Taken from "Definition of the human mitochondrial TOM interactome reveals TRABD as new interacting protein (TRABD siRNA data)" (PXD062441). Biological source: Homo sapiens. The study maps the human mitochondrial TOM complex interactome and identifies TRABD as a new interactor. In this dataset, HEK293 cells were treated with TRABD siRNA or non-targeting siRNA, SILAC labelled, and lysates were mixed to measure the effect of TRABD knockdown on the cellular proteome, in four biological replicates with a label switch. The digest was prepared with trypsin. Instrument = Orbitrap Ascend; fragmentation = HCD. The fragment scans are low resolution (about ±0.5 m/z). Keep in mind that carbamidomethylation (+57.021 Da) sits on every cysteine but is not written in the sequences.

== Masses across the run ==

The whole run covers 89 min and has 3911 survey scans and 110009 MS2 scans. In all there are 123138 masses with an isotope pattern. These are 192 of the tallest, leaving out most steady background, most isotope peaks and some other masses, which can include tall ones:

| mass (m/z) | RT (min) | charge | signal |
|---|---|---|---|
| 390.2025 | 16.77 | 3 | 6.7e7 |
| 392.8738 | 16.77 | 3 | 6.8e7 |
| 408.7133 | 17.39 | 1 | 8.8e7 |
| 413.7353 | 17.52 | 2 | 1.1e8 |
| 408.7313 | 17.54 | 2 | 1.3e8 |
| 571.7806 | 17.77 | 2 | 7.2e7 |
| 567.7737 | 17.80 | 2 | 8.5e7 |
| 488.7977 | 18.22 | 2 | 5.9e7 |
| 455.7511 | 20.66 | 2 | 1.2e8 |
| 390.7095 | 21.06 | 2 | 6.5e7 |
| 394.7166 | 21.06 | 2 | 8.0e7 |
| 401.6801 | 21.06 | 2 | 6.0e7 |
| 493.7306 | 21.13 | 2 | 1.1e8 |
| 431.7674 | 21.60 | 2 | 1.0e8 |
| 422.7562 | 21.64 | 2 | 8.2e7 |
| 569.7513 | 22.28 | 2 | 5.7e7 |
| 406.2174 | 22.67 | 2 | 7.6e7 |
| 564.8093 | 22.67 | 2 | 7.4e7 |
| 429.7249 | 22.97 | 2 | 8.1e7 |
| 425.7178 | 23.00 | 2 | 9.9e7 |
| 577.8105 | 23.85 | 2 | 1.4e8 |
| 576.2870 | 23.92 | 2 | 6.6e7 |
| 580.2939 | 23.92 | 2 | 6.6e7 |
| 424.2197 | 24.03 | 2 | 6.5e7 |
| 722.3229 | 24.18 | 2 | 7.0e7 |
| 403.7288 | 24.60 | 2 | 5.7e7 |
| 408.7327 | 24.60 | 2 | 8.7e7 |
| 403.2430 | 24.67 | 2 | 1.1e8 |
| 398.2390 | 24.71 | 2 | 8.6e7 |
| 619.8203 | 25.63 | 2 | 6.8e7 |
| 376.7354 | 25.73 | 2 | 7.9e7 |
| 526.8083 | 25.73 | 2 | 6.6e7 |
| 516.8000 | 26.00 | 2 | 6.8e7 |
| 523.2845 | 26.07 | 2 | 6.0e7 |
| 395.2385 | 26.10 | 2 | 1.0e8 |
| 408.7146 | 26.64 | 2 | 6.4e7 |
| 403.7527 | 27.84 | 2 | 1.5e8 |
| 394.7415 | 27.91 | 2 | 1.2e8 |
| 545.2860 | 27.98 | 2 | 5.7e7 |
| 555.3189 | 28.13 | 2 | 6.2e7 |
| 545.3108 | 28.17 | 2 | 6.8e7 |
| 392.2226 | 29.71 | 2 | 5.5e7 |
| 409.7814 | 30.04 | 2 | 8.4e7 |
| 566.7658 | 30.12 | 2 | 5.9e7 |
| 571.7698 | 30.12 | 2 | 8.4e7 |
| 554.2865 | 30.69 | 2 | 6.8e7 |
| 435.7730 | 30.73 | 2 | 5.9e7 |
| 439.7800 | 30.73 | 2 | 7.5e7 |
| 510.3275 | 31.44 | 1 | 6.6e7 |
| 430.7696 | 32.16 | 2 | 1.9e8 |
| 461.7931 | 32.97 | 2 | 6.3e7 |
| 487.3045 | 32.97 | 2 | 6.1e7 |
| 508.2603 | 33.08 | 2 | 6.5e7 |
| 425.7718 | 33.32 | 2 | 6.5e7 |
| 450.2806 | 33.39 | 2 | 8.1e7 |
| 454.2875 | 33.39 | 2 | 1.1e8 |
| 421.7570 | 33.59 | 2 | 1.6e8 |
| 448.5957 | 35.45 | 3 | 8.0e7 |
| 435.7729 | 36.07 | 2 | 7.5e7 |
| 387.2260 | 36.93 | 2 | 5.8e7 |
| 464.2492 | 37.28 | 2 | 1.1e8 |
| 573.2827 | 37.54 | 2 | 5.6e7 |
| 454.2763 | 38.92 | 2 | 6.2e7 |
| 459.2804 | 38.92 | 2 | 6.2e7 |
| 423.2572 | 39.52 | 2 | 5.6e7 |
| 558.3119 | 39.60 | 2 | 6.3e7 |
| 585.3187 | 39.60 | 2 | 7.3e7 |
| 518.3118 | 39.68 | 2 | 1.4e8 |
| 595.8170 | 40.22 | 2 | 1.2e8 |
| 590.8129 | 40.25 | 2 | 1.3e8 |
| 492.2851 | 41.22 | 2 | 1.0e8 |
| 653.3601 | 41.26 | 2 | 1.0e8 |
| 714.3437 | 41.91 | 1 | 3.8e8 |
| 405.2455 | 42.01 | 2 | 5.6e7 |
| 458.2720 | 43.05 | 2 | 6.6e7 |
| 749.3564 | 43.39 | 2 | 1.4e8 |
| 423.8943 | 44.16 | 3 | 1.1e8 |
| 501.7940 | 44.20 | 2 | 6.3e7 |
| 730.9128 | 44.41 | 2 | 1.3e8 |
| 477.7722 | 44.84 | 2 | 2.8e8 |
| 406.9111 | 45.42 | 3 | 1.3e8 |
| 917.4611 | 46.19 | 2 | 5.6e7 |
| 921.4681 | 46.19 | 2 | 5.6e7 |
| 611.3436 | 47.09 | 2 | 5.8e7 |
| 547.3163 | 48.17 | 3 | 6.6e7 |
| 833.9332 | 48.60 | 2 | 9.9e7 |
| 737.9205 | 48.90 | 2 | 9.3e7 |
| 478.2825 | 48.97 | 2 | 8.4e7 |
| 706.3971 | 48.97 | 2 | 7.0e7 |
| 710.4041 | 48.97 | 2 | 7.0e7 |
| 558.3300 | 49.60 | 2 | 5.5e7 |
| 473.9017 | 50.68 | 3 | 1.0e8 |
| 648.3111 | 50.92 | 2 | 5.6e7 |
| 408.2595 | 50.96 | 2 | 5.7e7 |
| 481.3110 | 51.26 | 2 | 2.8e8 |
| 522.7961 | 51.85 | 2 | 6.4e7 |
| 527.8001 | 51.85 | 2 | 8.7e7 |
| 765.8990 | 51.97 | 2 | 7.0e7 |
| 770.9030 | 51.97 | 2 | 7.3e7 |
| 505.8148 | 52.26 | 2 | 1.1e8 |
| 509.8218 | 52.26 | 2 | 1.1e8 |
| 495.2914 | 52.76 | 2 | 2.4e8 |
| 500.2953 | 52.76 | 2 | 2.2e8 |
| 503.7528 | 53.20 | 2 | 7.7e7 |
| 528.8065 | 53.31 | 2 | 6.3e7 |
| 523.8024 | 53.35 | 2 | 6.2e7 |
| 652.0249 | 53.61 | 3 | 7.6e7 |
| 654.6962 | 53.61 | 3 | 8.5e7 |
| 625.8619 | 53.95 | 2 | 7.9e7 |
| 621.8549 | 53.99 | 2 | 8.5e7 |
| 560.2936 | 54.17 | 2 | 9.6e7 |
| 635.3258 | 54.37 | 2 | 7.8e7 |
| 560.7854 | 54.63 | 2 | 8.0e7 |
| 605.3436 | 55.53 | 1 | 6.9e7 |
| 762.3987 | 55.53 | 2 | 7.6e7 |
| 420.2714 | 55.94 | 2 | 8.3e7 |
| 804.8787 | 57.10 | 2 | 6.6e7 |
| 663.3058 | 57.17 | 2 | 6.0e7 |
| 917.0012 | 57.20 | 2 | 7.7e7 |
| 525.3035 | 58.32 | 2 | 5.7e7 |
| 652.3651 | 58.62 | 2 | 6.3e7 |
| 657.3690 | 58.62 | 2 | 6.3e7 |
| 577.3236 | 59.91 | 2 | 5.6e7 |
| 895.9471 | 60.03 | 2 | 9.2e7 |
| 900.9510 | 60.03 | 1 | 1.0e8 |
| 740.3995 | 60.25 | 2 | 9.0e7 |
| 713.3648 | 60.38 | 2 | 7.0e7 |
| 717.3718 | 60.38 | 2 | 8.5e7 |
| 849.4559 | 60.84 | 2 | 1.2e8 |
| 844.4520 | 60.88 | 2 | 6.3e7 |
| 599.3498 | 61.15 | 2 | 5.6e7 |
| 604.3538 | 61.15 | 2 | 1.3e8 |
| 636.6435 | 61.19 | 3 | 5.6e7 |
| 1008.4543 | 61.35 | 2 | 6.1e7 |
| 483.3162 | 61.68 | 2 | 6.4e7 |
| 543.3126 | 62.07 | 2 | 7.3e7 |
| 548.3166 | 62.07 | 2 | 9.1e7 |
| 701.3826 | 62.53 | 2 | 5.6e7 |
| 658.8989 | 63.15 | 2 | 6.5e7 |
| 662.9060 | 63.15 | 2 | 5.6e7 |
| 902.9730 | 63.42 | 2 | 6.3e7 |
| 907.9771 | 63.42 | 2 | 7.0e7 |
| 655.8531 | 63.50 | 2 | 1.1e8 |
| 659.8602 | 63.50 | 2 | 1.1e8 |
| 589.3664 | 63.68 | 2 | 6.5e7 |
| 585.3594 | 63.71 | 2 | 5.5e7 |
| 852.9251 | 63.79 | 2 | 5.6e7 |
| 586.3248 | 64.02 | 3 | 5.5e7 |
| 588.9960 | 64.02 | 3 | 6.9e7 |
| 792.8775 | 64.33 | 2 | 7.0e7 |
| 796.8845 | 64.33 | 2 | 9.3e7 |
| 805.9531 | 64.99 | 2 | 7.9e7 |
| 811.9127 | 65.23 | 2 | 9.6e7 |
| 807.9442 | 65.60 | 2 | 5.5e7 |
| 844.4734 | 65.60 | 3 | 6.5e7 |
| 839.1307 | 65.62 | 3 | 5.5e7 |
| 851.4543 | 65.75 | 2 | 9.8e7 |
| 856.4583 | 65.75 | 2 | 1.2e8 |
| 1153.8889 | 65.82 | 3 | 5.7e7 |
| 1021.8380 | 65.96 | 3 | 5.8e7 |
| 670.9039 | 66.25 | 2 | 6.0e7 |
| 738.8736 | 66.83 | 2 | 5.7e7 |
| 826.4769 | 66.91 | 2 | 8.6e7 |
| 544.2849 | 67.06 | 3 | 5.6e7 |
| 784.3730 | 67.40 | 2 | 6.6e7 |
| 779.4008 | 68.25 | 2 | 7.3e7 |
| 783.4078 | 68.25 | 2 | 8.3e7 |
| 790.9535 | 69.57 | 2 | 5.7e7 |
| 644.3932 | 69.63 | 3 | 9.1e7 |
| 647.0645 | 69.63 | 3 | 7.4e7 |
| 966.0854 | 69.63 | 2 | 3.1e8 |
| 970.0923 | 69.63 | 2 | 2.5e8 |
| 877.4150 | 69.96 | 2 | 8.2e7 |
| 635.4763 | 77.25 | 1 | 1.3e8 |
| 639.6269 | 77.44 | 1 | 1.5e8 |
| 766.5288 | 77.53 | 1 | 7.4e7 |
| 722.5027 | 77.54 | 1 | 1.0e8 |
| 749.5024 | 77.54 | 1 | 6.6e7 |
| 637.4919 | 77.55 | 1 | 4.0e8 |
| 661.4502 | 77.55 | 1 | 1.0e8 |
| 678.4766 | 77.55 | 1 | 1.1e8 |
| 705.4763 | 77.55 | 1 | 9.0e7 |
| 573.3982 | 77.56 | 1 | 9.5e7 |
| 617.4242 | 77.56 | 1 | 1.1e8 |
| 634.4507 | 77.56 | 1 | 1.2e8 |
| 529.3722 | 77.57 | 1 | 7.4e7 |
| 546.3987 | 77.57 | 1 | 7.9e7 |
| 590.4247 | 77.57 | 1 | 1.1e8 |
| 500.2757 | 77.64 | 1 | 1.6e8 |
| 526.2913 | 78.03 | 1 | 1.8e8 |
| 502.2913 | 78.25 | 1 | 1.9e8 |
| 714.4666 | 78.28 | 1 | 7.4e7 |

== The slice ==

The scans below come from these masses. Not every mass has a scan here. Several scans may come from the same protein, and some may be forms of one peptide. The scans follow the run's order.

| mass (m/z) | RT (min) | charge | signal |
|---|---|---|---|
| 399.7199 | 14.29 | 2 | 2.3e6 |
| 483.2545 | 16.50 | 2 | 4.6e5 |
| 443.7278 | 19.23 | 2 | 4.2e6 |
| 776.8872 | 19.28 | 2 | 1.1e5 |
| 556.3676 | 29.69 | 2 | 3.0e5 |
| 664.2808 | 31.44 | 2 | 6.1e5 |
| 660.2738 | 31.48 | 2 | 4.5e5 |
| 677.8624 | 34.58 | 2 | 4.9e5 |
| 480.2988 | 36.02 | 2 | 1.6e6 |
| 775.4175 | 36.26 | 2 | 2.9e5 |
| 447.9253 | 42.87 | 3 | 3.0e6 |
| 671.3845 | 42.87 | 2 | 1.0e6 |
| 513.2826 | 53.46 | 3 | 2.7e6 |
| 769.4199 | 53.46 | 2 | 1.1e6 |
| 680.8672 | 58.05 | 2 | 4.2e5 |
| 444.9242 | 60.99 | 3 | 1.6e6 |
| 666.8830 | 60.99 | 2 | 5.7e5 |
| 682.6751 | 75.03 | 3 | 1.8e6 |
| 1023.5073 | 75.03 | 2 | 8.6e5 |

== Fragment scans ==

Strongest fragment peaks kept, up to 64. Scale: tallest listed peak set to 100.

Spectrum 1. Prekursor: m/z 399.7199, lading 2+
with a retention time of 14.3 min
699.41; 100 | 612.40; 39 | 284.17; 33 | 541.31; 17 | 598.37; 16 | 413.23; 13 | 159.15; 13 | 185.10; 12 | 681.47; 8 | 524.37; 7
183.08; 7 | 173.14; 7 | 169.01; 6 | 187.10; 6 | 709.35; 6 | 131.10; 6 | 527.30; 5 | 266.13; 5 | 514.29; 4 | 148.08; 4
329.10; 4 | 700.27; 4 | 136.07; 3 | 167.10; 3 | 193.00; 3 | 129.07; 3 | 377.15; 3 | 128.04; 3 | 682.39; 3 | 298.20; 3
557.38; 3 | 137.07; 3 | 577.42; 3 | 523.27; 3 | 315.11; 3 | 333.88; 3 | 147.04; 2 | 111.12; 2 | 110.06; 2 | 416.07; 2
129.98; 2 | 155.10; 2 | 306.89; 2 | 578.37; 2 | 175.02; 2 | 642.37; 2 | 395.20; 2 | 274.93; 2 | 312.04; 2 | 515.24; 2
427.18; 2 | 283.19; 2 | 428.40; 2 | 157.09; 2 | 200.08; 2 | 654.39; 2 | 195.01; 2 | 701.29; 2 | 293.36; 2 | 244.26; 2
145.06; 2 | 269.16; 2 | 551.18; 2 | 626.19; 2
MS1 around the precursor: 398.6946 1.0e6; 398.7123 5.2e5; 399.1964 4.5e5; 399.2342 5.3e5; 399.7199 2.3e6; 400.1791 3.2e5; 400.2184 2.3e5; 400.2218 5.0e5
Best candidate: VSAQEVR[Label:13C(6)15N(4)], probability 0.99
Fragment ions:
m/z 699.41: y(6)
m/z 612.40: y(5)
m/z 284.17: y(2)
m/z 541.31: y(4)
m/z 413.23: y(3)
m/z 159.15: a(2)
m/z 185.10: y(1)
m/z 169.01: b(2)-H2O
m/z 187.10: b(2)
m/z 266.13: y(2)-H2O
m/z 700.27: y(6) iso1
m/z 167.10: y(1)-H2O
m/z 523.27: y(4)-H2O
m/z 395.20: y(3)-H2O

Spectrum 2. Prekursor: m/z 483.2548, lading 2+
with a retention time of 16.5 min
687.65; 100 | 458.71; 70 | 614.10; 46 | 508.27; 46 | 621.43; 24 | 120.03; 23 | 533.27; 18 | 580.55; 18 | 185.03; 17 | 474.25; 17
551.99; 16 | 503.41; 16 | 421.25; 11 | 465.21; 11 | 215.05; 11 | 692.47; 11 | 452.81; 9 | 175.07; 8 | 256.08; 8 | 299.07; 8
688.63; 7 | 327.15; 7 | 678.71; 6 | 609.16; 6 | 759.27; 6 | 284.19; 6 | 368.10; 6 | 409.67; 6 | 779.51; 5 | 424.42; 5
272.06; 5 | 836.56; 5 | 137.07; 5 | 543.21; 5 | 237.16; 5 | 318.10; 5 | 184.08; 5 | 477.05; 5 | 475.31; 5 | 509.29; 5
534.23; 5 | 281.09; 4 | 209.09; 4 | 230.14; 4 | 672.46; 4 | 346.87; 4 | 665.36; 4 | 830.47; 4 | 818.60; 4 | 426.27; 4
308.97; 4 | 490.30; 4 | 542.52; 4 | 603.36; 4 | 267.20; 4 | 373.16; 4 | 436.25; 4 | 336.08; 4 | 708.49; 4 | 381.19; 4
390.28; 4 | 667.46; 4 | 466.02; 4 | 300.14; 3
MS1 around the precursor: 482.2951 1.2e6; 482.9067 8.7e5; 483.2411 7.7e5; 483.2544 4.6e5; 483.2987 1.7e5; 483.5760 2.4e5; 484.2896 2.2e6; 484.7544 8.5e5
Best candidate: EGSALSHVR[Label:13C(6)15N(4)], probability 0.99
Fragment ions:
m/z 508.27: y(4)
m/z 621.43: y(5)
m/z 185.03: y(1)
m/z 474.25: parent-H2O++
m/z 421.25: y(3)
m/z 692.47: y(6)
m/z 256.08: b(3)-H2O
m/z 327.15: b(4)-H2O
m/z 284.19: y(2)
m/z 779.51: y(7)
m/z 836.56: y(8)
m/z 509.29: y(4) iso1
m/z 490.30: y(4)-H2O
m/z 603.36: y(5)-H2O
m/z 267.20: y(2)-NH3
m/z 390.28: y(7)++

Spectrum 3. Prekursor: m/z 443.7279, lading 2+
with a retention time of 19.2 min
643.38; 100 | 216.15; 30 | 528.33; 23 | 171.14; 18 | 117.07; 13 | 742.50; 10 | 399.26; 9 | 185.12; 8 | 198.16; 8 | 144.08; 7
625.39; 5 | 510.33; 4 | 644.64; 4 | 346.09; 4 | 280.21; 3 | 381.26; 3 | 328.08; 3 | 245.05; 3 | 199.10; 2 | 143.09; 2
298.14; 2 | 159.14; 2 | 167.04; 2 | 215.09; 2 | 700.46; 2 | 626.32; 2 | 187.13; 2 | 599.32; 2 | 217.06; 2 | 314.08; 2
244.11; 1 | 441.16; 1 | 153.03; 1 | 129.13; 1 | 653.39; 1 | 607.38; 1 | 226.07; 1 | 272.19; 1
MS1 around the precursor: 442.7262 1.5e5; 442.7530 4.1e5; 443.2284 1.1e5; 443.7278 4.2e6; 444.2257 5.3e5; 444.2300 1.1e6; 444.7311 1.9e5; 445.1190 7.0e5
Best candidate: ASSLDDLR[Label:13C(6)15N(4)], probability 0.70
Fragment ions:
m/z 528.33: y(4)
m/z 399.26: y(7)-H2O++
m/z 185.12: y(1)
m/z 510.33: y(4)-H2O
m/z 280.21: y(2)-H2O
m/z 298.14: y(2)

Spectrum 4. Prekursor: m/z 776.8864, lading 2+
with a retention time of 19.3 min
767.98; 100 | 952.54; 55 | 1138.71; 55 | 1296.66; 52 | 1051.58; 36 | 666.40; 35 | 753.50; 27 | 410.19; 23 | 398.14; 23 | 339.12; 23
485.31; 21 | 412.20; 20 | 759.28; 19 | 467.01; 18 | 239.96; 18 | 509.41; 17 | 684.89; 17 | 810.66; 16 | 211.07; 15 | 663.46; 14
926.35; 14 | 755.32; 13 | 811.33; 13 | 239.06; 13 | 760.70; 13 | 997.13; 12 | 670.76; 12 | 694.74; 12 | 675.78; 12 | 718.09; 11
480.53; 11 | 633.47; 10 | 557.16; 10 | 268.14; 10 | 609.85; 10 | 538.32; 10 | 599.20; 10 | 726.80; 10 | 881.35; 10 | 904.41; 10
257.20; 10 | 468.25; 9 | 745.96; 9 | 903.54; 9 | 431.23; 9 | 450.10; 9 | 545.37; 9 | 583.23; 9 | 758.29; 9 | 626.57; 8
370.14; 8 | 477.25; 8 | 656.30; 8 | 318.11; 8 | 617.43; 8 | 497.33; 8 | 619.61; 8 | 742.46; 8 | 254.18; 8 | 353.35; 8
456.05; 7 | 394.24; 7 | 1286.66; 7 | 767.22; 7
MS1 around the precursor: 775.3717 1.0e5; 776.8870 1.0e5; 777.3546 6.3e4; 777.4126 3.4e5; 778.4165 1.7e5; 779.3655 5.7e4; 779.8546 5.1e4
Best candidate: QQGTSVAQSGAQAPGR[Label:13C(6)15N(4)], probability 0.99
Fragment ions:
m/z 767.98: parent-H2O++
m/z 952.54: y(10)
m/z 1138.71: y(12)
m/z 1296.66: y(14)
m/z 1051.58: y(11)
m/z 666.40: y(7)
m/z 753.50: y(8)
m/z 410.19: y(4)
m/z 398.14: b(4)-NH3
m/z 339.12: y(3)
m/z 485.31: b(5)-NH3
m/z 239.96: b(2)-NH3
m/z 926.35: b(10)-H2O
m/z 239.06: b(2)-H2O
m/z 538.32: y(5)
m/z 881.35: y(9)
m/z 257.20: b(2)
m/z 583.23: b(6)-H2O

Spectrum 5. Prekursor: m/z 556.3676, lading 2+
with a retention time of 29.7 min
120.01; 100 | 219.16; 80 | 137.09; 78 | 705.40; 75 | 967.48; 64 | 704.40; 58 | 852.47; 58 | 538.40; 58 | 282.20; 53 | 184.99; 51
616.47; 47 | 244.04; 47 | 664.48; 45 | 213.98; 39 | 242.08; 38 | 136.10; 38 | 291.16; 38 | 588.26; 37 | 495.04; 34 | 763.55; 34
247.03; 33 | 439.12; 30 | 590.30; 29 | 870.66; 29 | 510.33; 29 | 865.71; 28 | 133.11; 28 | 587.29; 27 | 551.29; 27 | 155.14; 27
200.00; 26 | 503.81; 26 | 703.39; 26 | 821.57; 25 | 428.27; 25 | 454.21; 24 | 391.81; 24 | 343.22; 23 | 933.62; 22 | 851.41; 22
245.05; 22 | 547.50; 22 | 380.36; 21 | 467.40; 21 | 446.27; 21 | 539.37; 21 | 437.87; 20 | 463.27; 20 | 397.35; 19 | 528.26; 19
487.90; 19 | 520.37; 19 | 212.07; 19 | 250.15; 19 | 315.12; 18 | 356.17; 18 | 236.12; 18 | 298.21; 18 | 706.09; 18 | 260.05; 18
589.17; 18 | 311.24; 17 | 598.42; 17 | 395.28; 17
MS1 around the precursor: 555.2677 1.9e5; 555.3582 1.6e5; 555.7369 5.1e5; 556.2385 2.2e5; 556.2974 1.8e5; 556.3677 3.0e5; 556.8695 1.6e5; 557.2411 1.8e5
Best candidate: FVIK[Label:13C(6)15N(2)]PIDK[Label:13C(6)15N(2)]K[Label:13C(6)15N(2)], probability 0.99
Fragment ions:
m/z 219.16: a(2)
m/z 137.09: y(1)-H2O
m/z 616.47: y(5)
m/z 291.16: y(2)
m/z 247.03: b(2)
m/z 865.71: y(7)
m/z 155.14: y(1)
m/z 821.57: b(7)
m/z 547.50: parent-H2O++
m/z 598.42: y(5)-H2O

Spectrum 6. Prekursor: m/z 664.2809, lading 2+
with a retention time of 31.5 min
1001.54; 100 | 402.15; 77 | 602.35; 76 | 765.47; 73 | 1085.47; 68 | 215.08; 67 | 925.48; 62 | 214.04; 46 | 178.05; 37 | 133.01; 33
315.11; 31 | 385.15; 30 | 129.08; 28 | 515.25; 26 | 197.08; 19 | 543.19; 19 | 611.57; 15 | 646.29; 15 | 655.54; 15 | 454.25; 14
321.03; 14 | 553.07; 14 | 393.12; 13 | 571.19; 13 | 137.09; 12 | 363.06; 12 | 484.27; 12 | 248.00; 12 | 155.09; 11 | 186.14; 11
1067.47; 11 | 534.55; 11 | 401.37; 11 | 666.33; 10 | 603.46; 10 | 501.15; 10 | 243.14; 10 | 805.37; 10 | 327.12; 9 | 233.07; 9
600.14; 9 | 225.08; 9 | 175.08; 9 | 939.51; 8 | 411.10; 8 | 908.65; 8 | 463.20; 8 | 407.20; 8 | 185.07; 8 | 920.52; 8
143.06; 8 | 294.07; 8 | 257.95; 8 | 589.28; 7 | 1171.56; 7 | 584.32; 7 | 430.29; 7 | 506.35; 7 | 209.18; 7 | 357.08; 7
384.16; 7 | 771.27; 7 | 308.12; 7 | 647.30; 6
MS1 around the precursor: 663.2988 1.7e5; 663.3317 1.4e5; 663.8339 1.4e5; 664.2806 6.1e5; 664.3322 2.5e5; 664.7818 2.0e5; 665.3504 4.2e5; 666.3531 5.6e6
Best candidate: EICCYSISCK[Label:13C(6)15N(2)], probability 0.99
Fragment ions:
m/z 402.15: y(3)
m/z 602.35: y(5)
m/z 765.47: y(6)
m/z 1085.47: y(8)
m/z 215.08: a(2)
m/z 925.48: y(7)
m/z 315.11: y(2)
m/z 385.15: b(3)-H2O
m/z 515.25: y(4)
m/z 543.19: y(8)++
m/z 655.54: parent-H2O++
m/z 137.09: y(1)-H2O
m/z 155.09: y(1)
m/z 1067.47: y(8)-H2O
m/z 603.46: y(5) iso1
m/z 243.14: b(2)
m/z 600.14: y(9)++
m/z 225.08: b(2)-H2O
m/z 463.20: y(7)++
m/z 584.32: y(5)-H2O
m/z 384.16: y(3)-H2O

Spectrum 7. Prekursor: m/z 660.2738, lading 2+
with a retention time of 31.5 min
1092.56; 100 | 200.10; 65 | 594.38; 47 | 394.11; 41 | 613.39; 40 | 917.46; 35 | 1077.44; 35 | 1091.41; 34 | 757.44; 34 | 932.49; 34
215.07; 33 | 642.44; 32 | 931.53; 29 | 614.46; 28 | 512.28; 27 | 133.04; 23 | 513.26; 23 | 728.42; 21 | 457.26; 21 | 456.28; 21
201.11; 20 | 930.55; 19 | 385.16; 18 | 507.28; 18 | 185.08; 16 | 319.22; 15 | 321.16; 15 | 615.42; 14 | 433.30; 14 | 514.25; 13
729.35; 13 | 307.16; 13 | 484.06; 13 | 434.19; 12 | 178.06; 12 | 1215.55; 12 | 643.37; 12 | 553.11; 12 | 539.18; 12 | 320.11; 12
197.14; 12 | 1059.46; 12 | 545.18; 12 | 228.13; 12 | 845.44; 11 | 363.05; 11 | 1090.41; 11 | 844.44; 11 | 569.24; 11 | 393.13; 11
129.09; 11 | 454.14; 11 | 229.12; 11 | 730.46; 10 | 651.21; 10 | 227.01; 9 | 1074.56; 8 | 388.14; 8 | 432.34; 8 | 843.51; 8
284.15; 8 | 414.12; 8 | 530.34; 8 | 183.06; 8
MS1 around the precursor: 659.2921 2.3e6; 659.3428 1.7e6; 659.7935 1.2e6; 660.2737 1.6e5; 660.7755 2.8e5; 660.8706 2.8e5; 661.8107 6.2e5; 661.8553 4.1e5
Against scan 6, this peptide measures about 8.01 Da lighter. Moved by the same mass: scan 6's y(2) to 307.16, y(3) to 394.11, y(4) to 507.28, y(5) to 594.38, y(6) to 757.44.
Best candidate: EICCYSISCK, probability 0.99
Fragment ions:
m/z 594.38: y(5)
m/z 394.11: y(3)
m/z 917.46: y(7)
m/z 1077.44: y(8)
m/z 757.44: y(6)
m/z 215.07: a(2)
m/z 385.16: b(3)-H2O
m/z 507.28: y(4)
m/z 307.16: y(2)
m/z 539.18: y(8)++
m/z 1059.46: y(8)-H2O
m/z 545.18: b(4)-H2O
m/z 129.09: y(1)-H2O
m/z 651.21: parent-H2O++
m/z 530.34: y(8)-H2O++

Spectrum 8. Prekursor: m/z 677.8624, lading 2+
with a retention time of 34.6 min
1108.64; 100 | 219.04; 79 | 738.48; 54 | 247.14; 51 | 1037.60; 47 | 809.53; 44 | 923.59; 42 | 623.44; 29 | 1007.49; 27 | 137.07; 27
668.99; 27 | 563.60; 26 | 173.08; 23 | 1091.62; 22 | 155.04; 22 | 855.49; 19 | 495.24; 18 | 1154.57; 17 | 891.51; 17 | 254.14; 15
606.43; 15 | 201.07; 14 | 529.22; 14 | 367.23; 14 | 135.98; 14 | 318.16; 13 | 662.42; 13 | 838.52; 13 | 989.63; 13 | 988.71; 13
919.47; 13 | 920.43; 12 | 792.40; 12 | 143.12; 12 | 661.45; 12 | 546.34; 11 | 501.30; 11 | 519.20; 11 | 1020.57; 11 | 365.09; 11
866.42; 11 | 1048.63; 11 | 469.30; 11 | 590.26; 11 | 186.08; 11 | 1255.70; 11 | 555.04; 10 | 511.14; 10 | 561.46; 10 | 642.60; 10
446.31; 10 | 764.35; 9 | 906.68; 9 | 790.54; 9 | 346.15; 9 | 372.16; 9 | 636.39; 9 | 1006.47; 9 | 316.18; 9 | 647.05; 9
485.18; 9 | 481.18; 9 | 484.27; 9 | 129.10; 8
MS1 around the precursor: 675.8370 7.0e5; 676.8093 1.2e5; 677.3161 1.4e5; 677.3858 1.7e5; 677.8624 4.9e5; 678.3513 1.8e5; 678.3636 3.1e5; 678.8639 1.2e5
Best candidate: VFANNADQQLVK[Label:13C(6)15N(2)], probability 0.99
Fragment ions:
m/z 1108.64: y(10)
m/z 219.04: a(2)
m/z 738.48: y(6)
m/z 247.14: b(2)
m/z 1037.60: y(9)
m/z 809.53: y(7)
m/z 923.59: y(8)
m/z 623.44: y(5)
m/z 137.07: y(1)-H2O
m/z 668.99: parent-H2O++
m/z 1091.62: y(10)-NH3
m/z 155.04: y(1)
m/z 495.24: y(4)
m/z 254.14: y(2)
m/z 606.43: y(5)-NH3
m/z 529.22: b(5)-NH3
m/z 367.23: y(3)
m/z 318.16: b(3)
m/z 546.34: b(5)
m/z 1020.57: y(9)-NH3
m/z 1255.70: y(11)
m/z 555.04: y(10)++

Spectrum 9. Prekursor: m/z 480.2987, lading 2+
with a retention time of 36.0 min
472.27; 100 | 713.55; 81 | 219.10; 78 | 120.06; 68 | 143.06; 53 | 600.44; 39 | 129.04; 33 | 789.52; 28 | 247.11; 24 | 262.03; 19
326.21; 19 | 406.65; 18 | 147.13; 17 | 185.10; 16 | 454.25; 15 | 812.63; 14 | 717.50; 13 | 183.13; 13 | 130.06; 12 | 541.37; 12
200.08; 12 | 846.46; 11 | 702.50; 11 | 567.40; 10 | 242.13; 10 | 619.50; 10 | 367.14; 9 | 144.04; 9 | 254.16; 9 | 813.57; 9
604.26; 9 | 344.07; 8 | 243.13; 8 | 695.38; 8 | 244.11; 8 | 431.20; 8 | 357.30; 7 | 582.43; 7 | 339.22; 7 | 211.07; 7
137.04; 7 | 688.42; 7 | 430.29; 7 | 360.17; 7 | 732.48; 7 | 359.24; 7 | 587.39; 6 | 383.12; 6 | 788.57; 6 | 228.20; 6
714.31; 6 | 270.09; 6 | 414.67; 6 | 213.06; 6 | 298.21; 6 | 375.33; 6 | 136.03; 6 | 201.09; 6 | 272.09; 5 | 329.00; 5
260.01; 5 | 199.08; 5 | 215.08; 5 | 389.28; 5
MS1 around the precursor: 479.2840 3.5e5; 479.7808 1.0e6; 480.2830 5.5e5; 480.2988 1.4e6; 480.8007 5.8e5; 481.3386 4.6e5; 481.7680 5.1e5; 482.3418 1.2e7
Best candidate: FVIKPIDK, probability 0.99
Fragment ions:
m/z 472.27: y(4)
m/z 713.55: y(6)
m/z 219.10: a(2)
m/z 600.44: y(5)
m/z 129.04: y(1)-H2O
m/z 247.11: b(2)
m/z 262.03: y(2)
m/z 147.13: y(1)
m/z 454.25: y(4)-H2O
m/z 812.63: y(7)
m/z 567.40: b(5)-H2O
m/z 695.38: y(6)-H2O
m/z 582.43: y(5)-H2O
m/z 360.17: b(3)
m/z 375.33: y(3)

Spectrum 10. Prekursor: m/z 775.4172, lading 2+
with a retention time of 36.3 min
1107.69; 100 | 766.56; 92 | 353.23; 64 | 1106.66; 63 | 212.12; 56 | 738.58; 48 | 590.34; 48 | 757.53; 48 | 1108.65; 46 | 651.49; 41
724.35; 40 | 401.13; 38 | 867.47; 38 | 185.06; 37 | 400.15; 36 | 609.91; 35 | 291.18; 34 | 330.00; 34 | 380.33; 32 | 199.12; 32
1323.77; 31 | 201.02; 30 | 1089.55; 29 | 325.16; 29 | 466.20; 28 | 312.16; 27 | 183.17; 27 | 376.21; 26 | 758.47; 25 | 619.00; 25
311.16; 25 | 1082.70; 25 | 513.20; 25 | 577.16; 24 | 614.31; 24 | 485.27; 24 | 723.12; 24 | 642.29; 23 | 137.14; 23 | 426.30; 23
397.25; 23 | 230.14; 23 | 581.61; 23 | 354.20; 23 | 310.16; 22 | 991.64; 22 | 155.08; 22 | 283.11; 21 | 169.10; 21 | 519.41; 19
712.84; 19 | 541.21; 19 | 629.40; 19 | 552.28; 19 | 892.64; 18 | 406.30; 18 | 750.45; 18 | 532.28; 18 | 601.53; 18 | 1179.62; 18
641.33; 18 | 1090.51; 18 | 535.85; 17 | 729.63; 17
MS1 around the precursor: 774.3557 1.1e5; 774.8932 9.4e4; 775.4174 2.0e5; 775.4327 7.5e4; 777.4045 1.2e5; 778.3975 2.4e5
Best candidate: LLSGPSQESPQTLGK[Label:13C(6)15N(2)], probability 0.99
Fragment ions:
m/z 766.56: parent-H2O++
m/z 353.23: b(4)-H2O
m/z 1106.66: b(11)-H2O
m/z 212.12: y(2)
m/z 738.58: y(7)
m/z 590.34: y(11)++
m/z 651.49: y(6)
m/z 867.47: y(8)
m/z 199.12: a(2)
m/z 1323.77: y(13)
m/z 325.16: y(3)
m/z 619.00: y(12)++
m/z 1082.70: y(10)
m/z 137.14: y(1)-H2O
m/z 426.30: y(4)
m/z 155.08: y(1)
m/z 1179.62: y(11)

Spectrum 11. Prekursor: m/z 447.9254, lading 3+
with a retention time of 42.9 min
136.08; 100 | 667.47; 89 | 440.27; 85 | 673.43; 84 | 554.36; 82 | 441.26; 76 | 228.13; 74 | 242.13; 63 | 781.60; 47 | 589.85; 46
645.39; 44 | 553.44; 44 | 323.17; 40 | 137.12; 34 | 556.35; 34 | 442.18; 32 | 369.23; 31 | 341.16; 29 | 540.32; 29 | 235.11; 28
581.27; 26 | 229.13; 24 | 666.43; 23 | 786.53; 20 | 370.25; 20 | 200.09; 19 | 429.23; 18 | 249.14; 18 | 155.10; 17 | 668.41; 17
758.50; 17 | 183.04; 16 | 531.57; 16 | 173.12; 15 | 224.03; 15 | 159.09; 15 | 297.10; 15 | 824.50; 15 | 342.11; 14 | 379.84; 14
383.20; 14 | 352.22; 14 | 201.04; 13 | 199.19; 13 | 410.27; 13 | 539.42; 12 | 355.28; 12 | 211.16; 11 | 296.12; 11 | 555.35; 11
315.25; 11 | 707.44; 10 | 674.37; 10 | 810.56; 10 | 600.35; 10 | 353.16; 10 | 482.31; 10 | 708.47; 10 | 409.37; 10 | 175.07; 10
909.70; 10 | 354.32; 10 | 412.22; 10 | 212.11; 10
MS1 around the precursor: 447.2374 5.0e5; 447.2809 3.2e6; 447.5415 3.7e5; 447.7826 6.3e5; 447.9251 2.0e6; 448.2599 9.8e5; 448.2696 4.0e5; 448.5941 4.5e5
Best candidate: YVR[Label:13C(6)15N(4)]PFLNSISK[Label:13C(6)15N(2)], probability 0.99
Fragment ions:
m/z 136.08: immonium Y
m/z 673.43: b(5)
m/z 242.13: y(2)
m/z 589.85: y(10)++
m/z 556.35: y(5)
m/z 540.32: y(9)++
m/z 235.11: a(2)
m/z 786.53: b(6)
m/z 429.23: b(3)
m/z 155.10: y(1)
m/z 355.28: y(3)
m/z 674.37: b(5) iso1
m/z 412.22: b(3)-NH3

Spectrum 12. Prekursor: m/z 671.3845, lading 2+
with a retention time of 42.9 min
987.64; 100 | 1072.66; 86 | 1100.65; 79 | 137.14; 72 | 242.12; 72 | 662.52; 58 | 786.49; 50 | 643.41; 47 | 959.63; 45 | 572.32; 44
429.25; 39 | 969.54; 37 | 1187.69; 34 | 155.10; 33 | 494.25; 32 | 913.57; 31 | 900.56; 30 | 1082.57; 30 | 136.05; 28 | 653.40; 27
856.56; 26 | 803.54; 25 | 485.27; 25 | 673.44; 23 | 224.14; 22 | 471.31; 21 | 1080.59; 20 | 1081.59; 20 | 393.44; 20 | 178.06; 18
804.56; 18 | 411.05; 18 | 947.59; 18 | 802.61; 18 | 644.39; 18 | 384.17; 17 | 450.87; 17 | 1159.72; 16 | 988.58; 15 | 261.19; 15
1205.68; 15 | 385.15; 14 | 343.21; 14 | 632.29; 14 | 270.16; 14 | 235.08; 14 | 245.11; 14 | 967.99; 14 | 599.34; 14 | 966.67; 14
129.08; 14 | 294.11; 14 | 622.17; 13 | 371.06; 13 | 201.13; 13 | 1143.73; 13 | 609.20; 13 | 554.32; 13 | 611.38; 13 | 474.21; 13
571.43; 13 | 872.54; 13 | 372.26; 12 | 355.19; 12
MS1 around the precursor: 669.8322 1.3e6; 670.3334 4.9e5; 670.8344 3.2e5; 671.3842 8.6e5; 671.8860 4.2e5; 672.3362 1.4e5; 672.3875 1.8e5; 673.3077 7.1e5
The same neutral mass as scan 11, in a different charge state and at about the same time. The peaks in common include that scan's b(3), b(5), b(6), y(1), y(2) and y(3).
Best candidate: YVR[Label:13C(6)15N(4)]PFLNSISK[Label:13C(6)15N(2)], probability 0.99
Fragment ions:
m/z 987.64: b(8)
m/z 1100.65: b(9)
m/z 137.14: y(1)-H2O
m/z 242.12: y(2)
m/z 662.52: parent-H2O++
m/z 786.49: b(6)
m/z 429.25: b(3)
m/z 969.54: b(8)-H2O
m/z 1187.69: b(10)
m/z 155.10: y(1)
m/z 494.25: b(8)++
m/z 913.57: y(8)
m/z 900.56: b(7)
m/z 673.44: b(5)
m/z 450.87: b(7)++
m/z 1159.72: a(10)
m/z 988.58: b(8) iso1
m/z 245.11: b(2)-H2O
m/z 872.54: a(7)
m/z 355.19: y(3)

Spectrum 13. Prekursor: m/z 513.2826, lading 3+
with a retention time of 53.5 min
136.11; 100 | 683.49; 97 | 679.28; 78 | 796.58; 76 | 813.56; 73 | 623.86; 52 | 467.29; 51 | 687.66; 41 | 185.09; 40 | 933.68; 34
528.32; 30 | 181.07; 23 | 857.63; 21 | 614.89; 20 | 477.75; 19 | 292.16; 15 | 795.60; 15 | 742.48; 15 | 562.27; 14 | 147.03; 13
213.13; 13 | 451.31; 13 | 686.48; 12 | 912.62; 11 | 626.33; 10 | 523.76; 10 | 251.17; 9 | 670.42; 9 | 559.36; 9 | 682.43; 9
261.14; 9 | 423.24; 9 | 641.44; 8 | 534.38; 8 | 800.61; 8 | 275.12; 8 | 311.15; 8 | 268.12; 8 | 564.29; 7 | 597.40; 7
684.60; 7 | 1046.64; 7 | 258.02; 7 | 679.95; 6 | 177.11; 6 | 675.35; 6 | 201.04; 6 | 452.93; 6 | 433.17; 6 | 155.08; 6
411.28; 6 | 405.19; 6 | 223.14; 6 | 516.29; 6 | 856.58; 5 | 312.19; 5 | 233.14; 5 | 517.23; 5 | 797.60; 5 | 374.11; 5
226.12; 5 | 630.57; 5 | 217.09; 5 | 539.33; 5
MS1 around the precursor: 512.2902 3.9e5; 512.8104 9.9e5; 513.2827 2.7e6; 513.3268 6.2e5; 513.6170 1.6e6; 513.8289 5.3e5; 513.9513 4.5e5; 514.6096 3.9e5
Best candidate: YQEALHLGSQLLR[Label:13C(6)15N(4)], probability 0.99
Fragment ions:
m/z 136.11: immonium Y
m/z 683.49: y(6)
m/z 796.58: y(7)
m/z 623.86: y(11)++
m/z 467.29: y(8)++
m/z 687.66: y(12)++
m/z 185.09: y(1)
m/z 933.68: y(8)
m/z 614.89: y(11)-H2O++
m/z 292.16: b(2)
m/z 742.48: b(6)
m/z 912.62: b(8)
m/z 626.33: y(5)
m/z 523.76: y(9)++
m/z 559.36: y(10)++
m/z 275.12: b(2)-NH3
m/z 564.29: b(10)++
m/z 684.60: y(6) iso1
m/z 1046.64: y(9)
m/z 411.28: y(3)
m/z 797.60: y(7) iso1
m/z 539.33: y(4)

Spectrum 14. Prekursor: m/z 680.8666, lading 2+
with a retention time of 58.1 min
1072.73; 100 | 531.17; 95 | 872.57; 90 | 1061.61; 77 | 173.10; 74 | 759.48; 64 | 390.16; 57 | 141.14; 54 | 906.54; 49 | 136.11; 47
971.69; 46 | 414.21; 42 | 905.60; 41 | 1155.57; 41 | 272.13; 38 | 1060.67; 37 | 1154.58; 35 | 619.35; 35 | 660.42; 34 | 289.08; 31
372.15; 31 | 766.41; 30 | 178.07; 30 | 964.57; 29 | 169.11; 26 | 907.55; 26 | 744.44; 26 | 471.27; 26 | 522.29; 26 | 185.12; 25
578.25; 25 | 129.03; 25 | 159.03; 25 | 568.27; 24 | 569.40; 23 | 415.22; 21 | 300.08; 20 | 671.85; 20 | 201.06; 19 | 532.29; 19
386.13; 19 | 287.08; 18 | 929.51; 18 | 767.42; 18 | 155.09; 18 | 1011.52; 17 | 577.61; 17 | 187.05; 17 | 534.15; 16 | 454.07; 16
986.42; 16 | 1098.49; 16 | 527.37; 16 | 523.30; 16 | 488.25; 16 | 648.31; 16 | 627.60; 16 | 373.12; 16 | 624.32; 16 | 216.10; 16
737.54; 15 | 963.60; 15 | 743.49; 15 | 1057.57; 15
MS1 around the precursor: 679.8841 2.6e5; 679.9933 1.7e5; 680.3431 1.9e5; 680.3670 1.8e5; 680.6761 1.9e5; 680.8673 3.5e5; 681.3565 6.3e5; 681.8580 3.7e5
Best candidate: CQTVIVQSFLR[Label:13C(6)15N(4)], probability 0.99
Fragment ions:
m/z 1072.73: y(9)
m/z 872.57: y(7)
m/z 759.48: y(6)
m/z 390.16: b(3)
m/z 971.69: y(8)
m/z 272.13: b(2)-NH3
m/z 660.42: y(5)
m/z 289.08: b(2)
m/z 372.15: b(3)-H2O
m/z 471.27: b(4)-H2O
m/z 185.12: y(1)
m/z 671.85: parent-H2O++

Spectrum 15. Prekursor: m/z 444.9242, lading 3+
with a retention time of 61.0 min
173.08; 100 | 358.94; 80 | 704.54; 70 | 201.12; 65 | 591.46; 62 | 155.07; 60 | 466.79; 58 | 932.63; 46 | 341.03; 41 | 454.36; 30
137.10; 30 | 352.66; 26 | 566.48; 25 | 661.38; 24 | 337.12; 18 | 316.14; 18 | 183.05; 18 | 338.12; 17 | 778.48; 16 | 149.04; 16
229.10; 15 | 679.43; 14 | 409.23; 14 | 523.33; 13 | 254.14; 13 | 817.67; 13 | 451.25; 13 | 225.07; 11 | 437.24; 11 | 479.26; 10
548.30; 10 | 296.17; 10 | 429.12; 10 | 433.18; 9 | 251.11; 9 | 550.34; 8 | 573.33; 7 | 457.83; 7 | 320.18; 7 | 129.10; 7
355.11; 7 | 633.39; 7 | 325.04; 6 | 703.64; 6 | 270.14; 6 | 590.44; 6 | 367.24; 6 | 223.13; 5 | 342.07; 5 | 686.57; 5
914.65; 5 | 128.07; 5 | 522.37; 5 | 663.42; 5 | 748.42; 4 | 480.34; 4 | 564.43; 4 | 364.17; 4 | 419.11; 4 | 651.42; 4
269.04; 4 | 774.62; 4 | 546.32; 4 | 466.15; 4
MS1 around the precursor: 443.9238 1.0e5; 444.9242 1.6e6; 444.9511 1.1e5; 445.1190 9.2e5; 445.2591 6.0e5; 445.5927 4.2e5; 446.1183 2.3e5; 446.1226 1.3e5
Best candidate: EASIDILHSIVK[Label:13C(6)15N(2)], probability 0.99
Fragment ions:
m/z 173.08: a(2)
m/z 704.54: y(6)
m/z 201.12: b(2)
m/z 591.46: y(5)
m/z 155.07: y(1)
m/z 466.79: y(8)++
m/z 932.63: y(8)
m/z 454.36: y(4)
m/z 137.10: y(1)-H2O
m/z 352.66: y(6)++
m/z 183.05: b(2)-H2O
m/z 409.23: y(7)++
m/z 523.33: y(9)++
m/z 254.14: y(2)
m/z 817.67: y(7)
m/z 437.24: y(4)-NH3
m/z 296.17: y(5)++
m/z 573.33: y(5)-H2O
m/z 457.83: y(8)-H2O++
m/z 270.14: b(3)-H2O
m/z 367.24: y(3)

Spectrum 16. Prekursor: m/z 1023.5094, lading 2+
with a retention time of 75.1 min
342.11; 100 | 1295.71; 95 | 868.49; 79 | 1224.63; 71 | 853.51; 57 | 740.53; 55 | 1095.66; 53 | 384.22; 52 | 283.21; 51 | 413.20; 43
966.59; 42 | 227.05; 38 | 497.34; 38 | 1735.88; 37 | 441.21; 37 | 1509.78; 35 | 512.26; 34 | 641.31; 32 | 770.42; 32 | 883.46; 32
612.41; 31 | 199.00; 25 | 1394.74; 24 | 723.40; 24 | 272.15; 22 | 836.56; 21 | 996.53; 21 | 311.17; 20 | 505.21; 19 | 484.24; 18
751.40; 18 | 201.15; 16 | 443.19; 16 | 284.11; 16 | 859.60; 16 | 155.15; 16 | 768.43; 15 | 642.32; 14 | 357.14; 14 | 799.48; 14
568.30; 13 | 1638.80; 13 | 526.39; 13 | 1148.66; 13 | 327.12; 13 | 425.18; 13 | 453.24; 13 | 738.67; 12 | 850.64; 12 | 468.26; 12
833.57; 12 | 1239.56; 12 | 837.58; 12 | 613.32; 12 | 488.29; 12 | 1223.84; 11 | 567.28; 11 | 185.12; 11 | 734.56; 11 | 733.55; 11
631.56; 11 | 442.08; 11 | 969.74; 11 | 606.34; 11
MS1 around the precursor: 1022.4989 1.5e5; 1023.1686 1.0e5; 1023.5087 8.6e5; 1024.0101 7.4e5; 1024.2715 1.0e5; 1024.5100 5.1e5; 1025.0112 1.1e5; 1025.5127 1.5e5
Best candidate: FYPEDVAEELIQDITQK[Label:13C(6)15N(2)], probability 0.99
Fragment ions:
m/z 1295.71: y(11)
m/z 868.49: y(15)++
m/z 1224.63: y(10)
m/z 853.51: y(7)
m/z 740.53: y(6)
m/z 1095.66: y(9)
m/z 384.22: y(3)
m/z 283.21: y(2) or a(2)
m/z 966.59: y(8)
m/z 497.34: y(4)
m/z 1735.88: y(15)
m/z 1509.78: y(13)
m/z 612.41: y(5)
m/z 1394.74: y(12)
m/z 723.40: a(6) or y(6)-NH3
m/z 836.56: y(7)-NH3
m/z 311.17: b(2)
m/z 751.40: b(6)
m/z 859.60: y(15)-H2O++
m/z 155.15: y(1)
m/z 1638.80: y(14)
m/z 837.58: y(7)-NH3 iso1
m/z 613.32: y(5) iso1

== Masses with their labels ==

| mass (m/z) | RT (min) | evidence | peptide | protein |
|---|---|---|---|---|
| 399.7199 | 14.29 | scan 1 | VSAQEVR[Label:13C(6)15N(4)] | EZR |
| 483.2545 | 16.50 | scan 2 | EGSALSHVR[Label:13C(6)15N(4)] | LSM12 |
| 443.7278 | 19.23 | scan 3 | ASSLDDLR[Label:13C(6)15N(4)] (uncertain) | NSUN5 (or a close relative), if the peptide is right |
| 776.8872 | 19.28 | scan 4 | QQGTSVAQSGAQAPGR[Label:13C(6)15N(4)] | REPIN1 |
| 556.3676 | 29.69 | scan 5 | FVIK[Label:13C(6)15N(2)]PIDK[Label:13C(6)15N(2)]K[Label:13C(6)15N(2)] | EZR (or a close relative) |
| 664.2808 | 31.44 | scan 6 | EICCYSISCK[Label:13C(6)15N(2)] | ARL8A (or a close relative) |
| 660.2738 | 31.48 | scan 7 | EICCYSISCK | ARL8A (or a close relative) |
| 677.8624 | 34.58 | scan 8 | VFANNADQQLVK[Label:13C(6)15N(2)] | PCID2 |
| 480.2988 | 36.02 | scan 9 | FVIKPIDK | EZR (or a close relative) |
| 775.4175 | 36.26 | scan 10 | LLSGPSQESPQTLGK[Label:13C(6)15N(2)] | REPIN1 |
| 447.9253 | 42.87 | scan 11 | YVR[Label:13C(6)15N(4)]PFLNSISK[Label:13C(6)15N(2)] | PSMD11 |
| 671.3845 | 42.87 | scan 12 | YVR[Label:13C(6)15N(4)]PFLNSISK[Label:13C(6)15N(2)] | PSMD11 |
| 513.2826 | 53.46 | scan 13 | YQEALHLGSQLLR[Label:13C(6)15N(4)] | PSMD11 |
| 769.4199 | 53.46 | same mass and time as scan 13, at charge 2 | YQEALHLGSQLLR[Label:13C(6)15N(4)] | PSMD11 |
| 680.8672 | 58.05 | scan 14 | CQTVIVQSFLR[Label:13C(6)15N(4)] | PCID2 |
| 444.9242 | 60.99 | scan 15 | EASIDILHSIVK[Label:13C(6)15N(2)] | PSMD11 |
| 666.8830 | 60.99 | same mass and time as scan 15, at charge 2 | EASIDILHSIVK[Label:13C(6)15N(2)] | PSMD11 |
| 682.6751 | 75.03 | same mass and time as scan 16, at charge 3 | FYPEDVAEELIQDITQK[Label:13C(6)15N(2)] | EZR |
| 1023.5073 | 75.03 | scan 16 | FYPEDVAEELIQDITQK[Label:13C(6)15N(2)] | EZR |

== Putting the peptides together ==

- Scans 1, 5, 9 and 16: 4 peptides of Ezrin (EZR, P15311). These scans cover residues 65-71, 84-100 and 255-263 of its 586 residues. 2 of the peptides could also come from a close relative.
- Scans 4 and 10: 2 peptides of DNA-binding protein REPIN1 (REPIN1, Q9BWE0). These scans cover residues 19-33 and 40-55 of its 567 residues.
- Scans 8 and 14: 2 peptides of PCI domain-containing protein 2 (PCID2, Q5JVF3). These scans cover residues 83-93 and 117-128 of its 399 residues.
- Scans 11, 12, 13 and 15: 3 peptides of 26S proteasome non-ATPase regulatory subunit 11 (PSMD11, O00231). These scans cover residues 21-32, 72-82 and 143-155 of its 422 residues.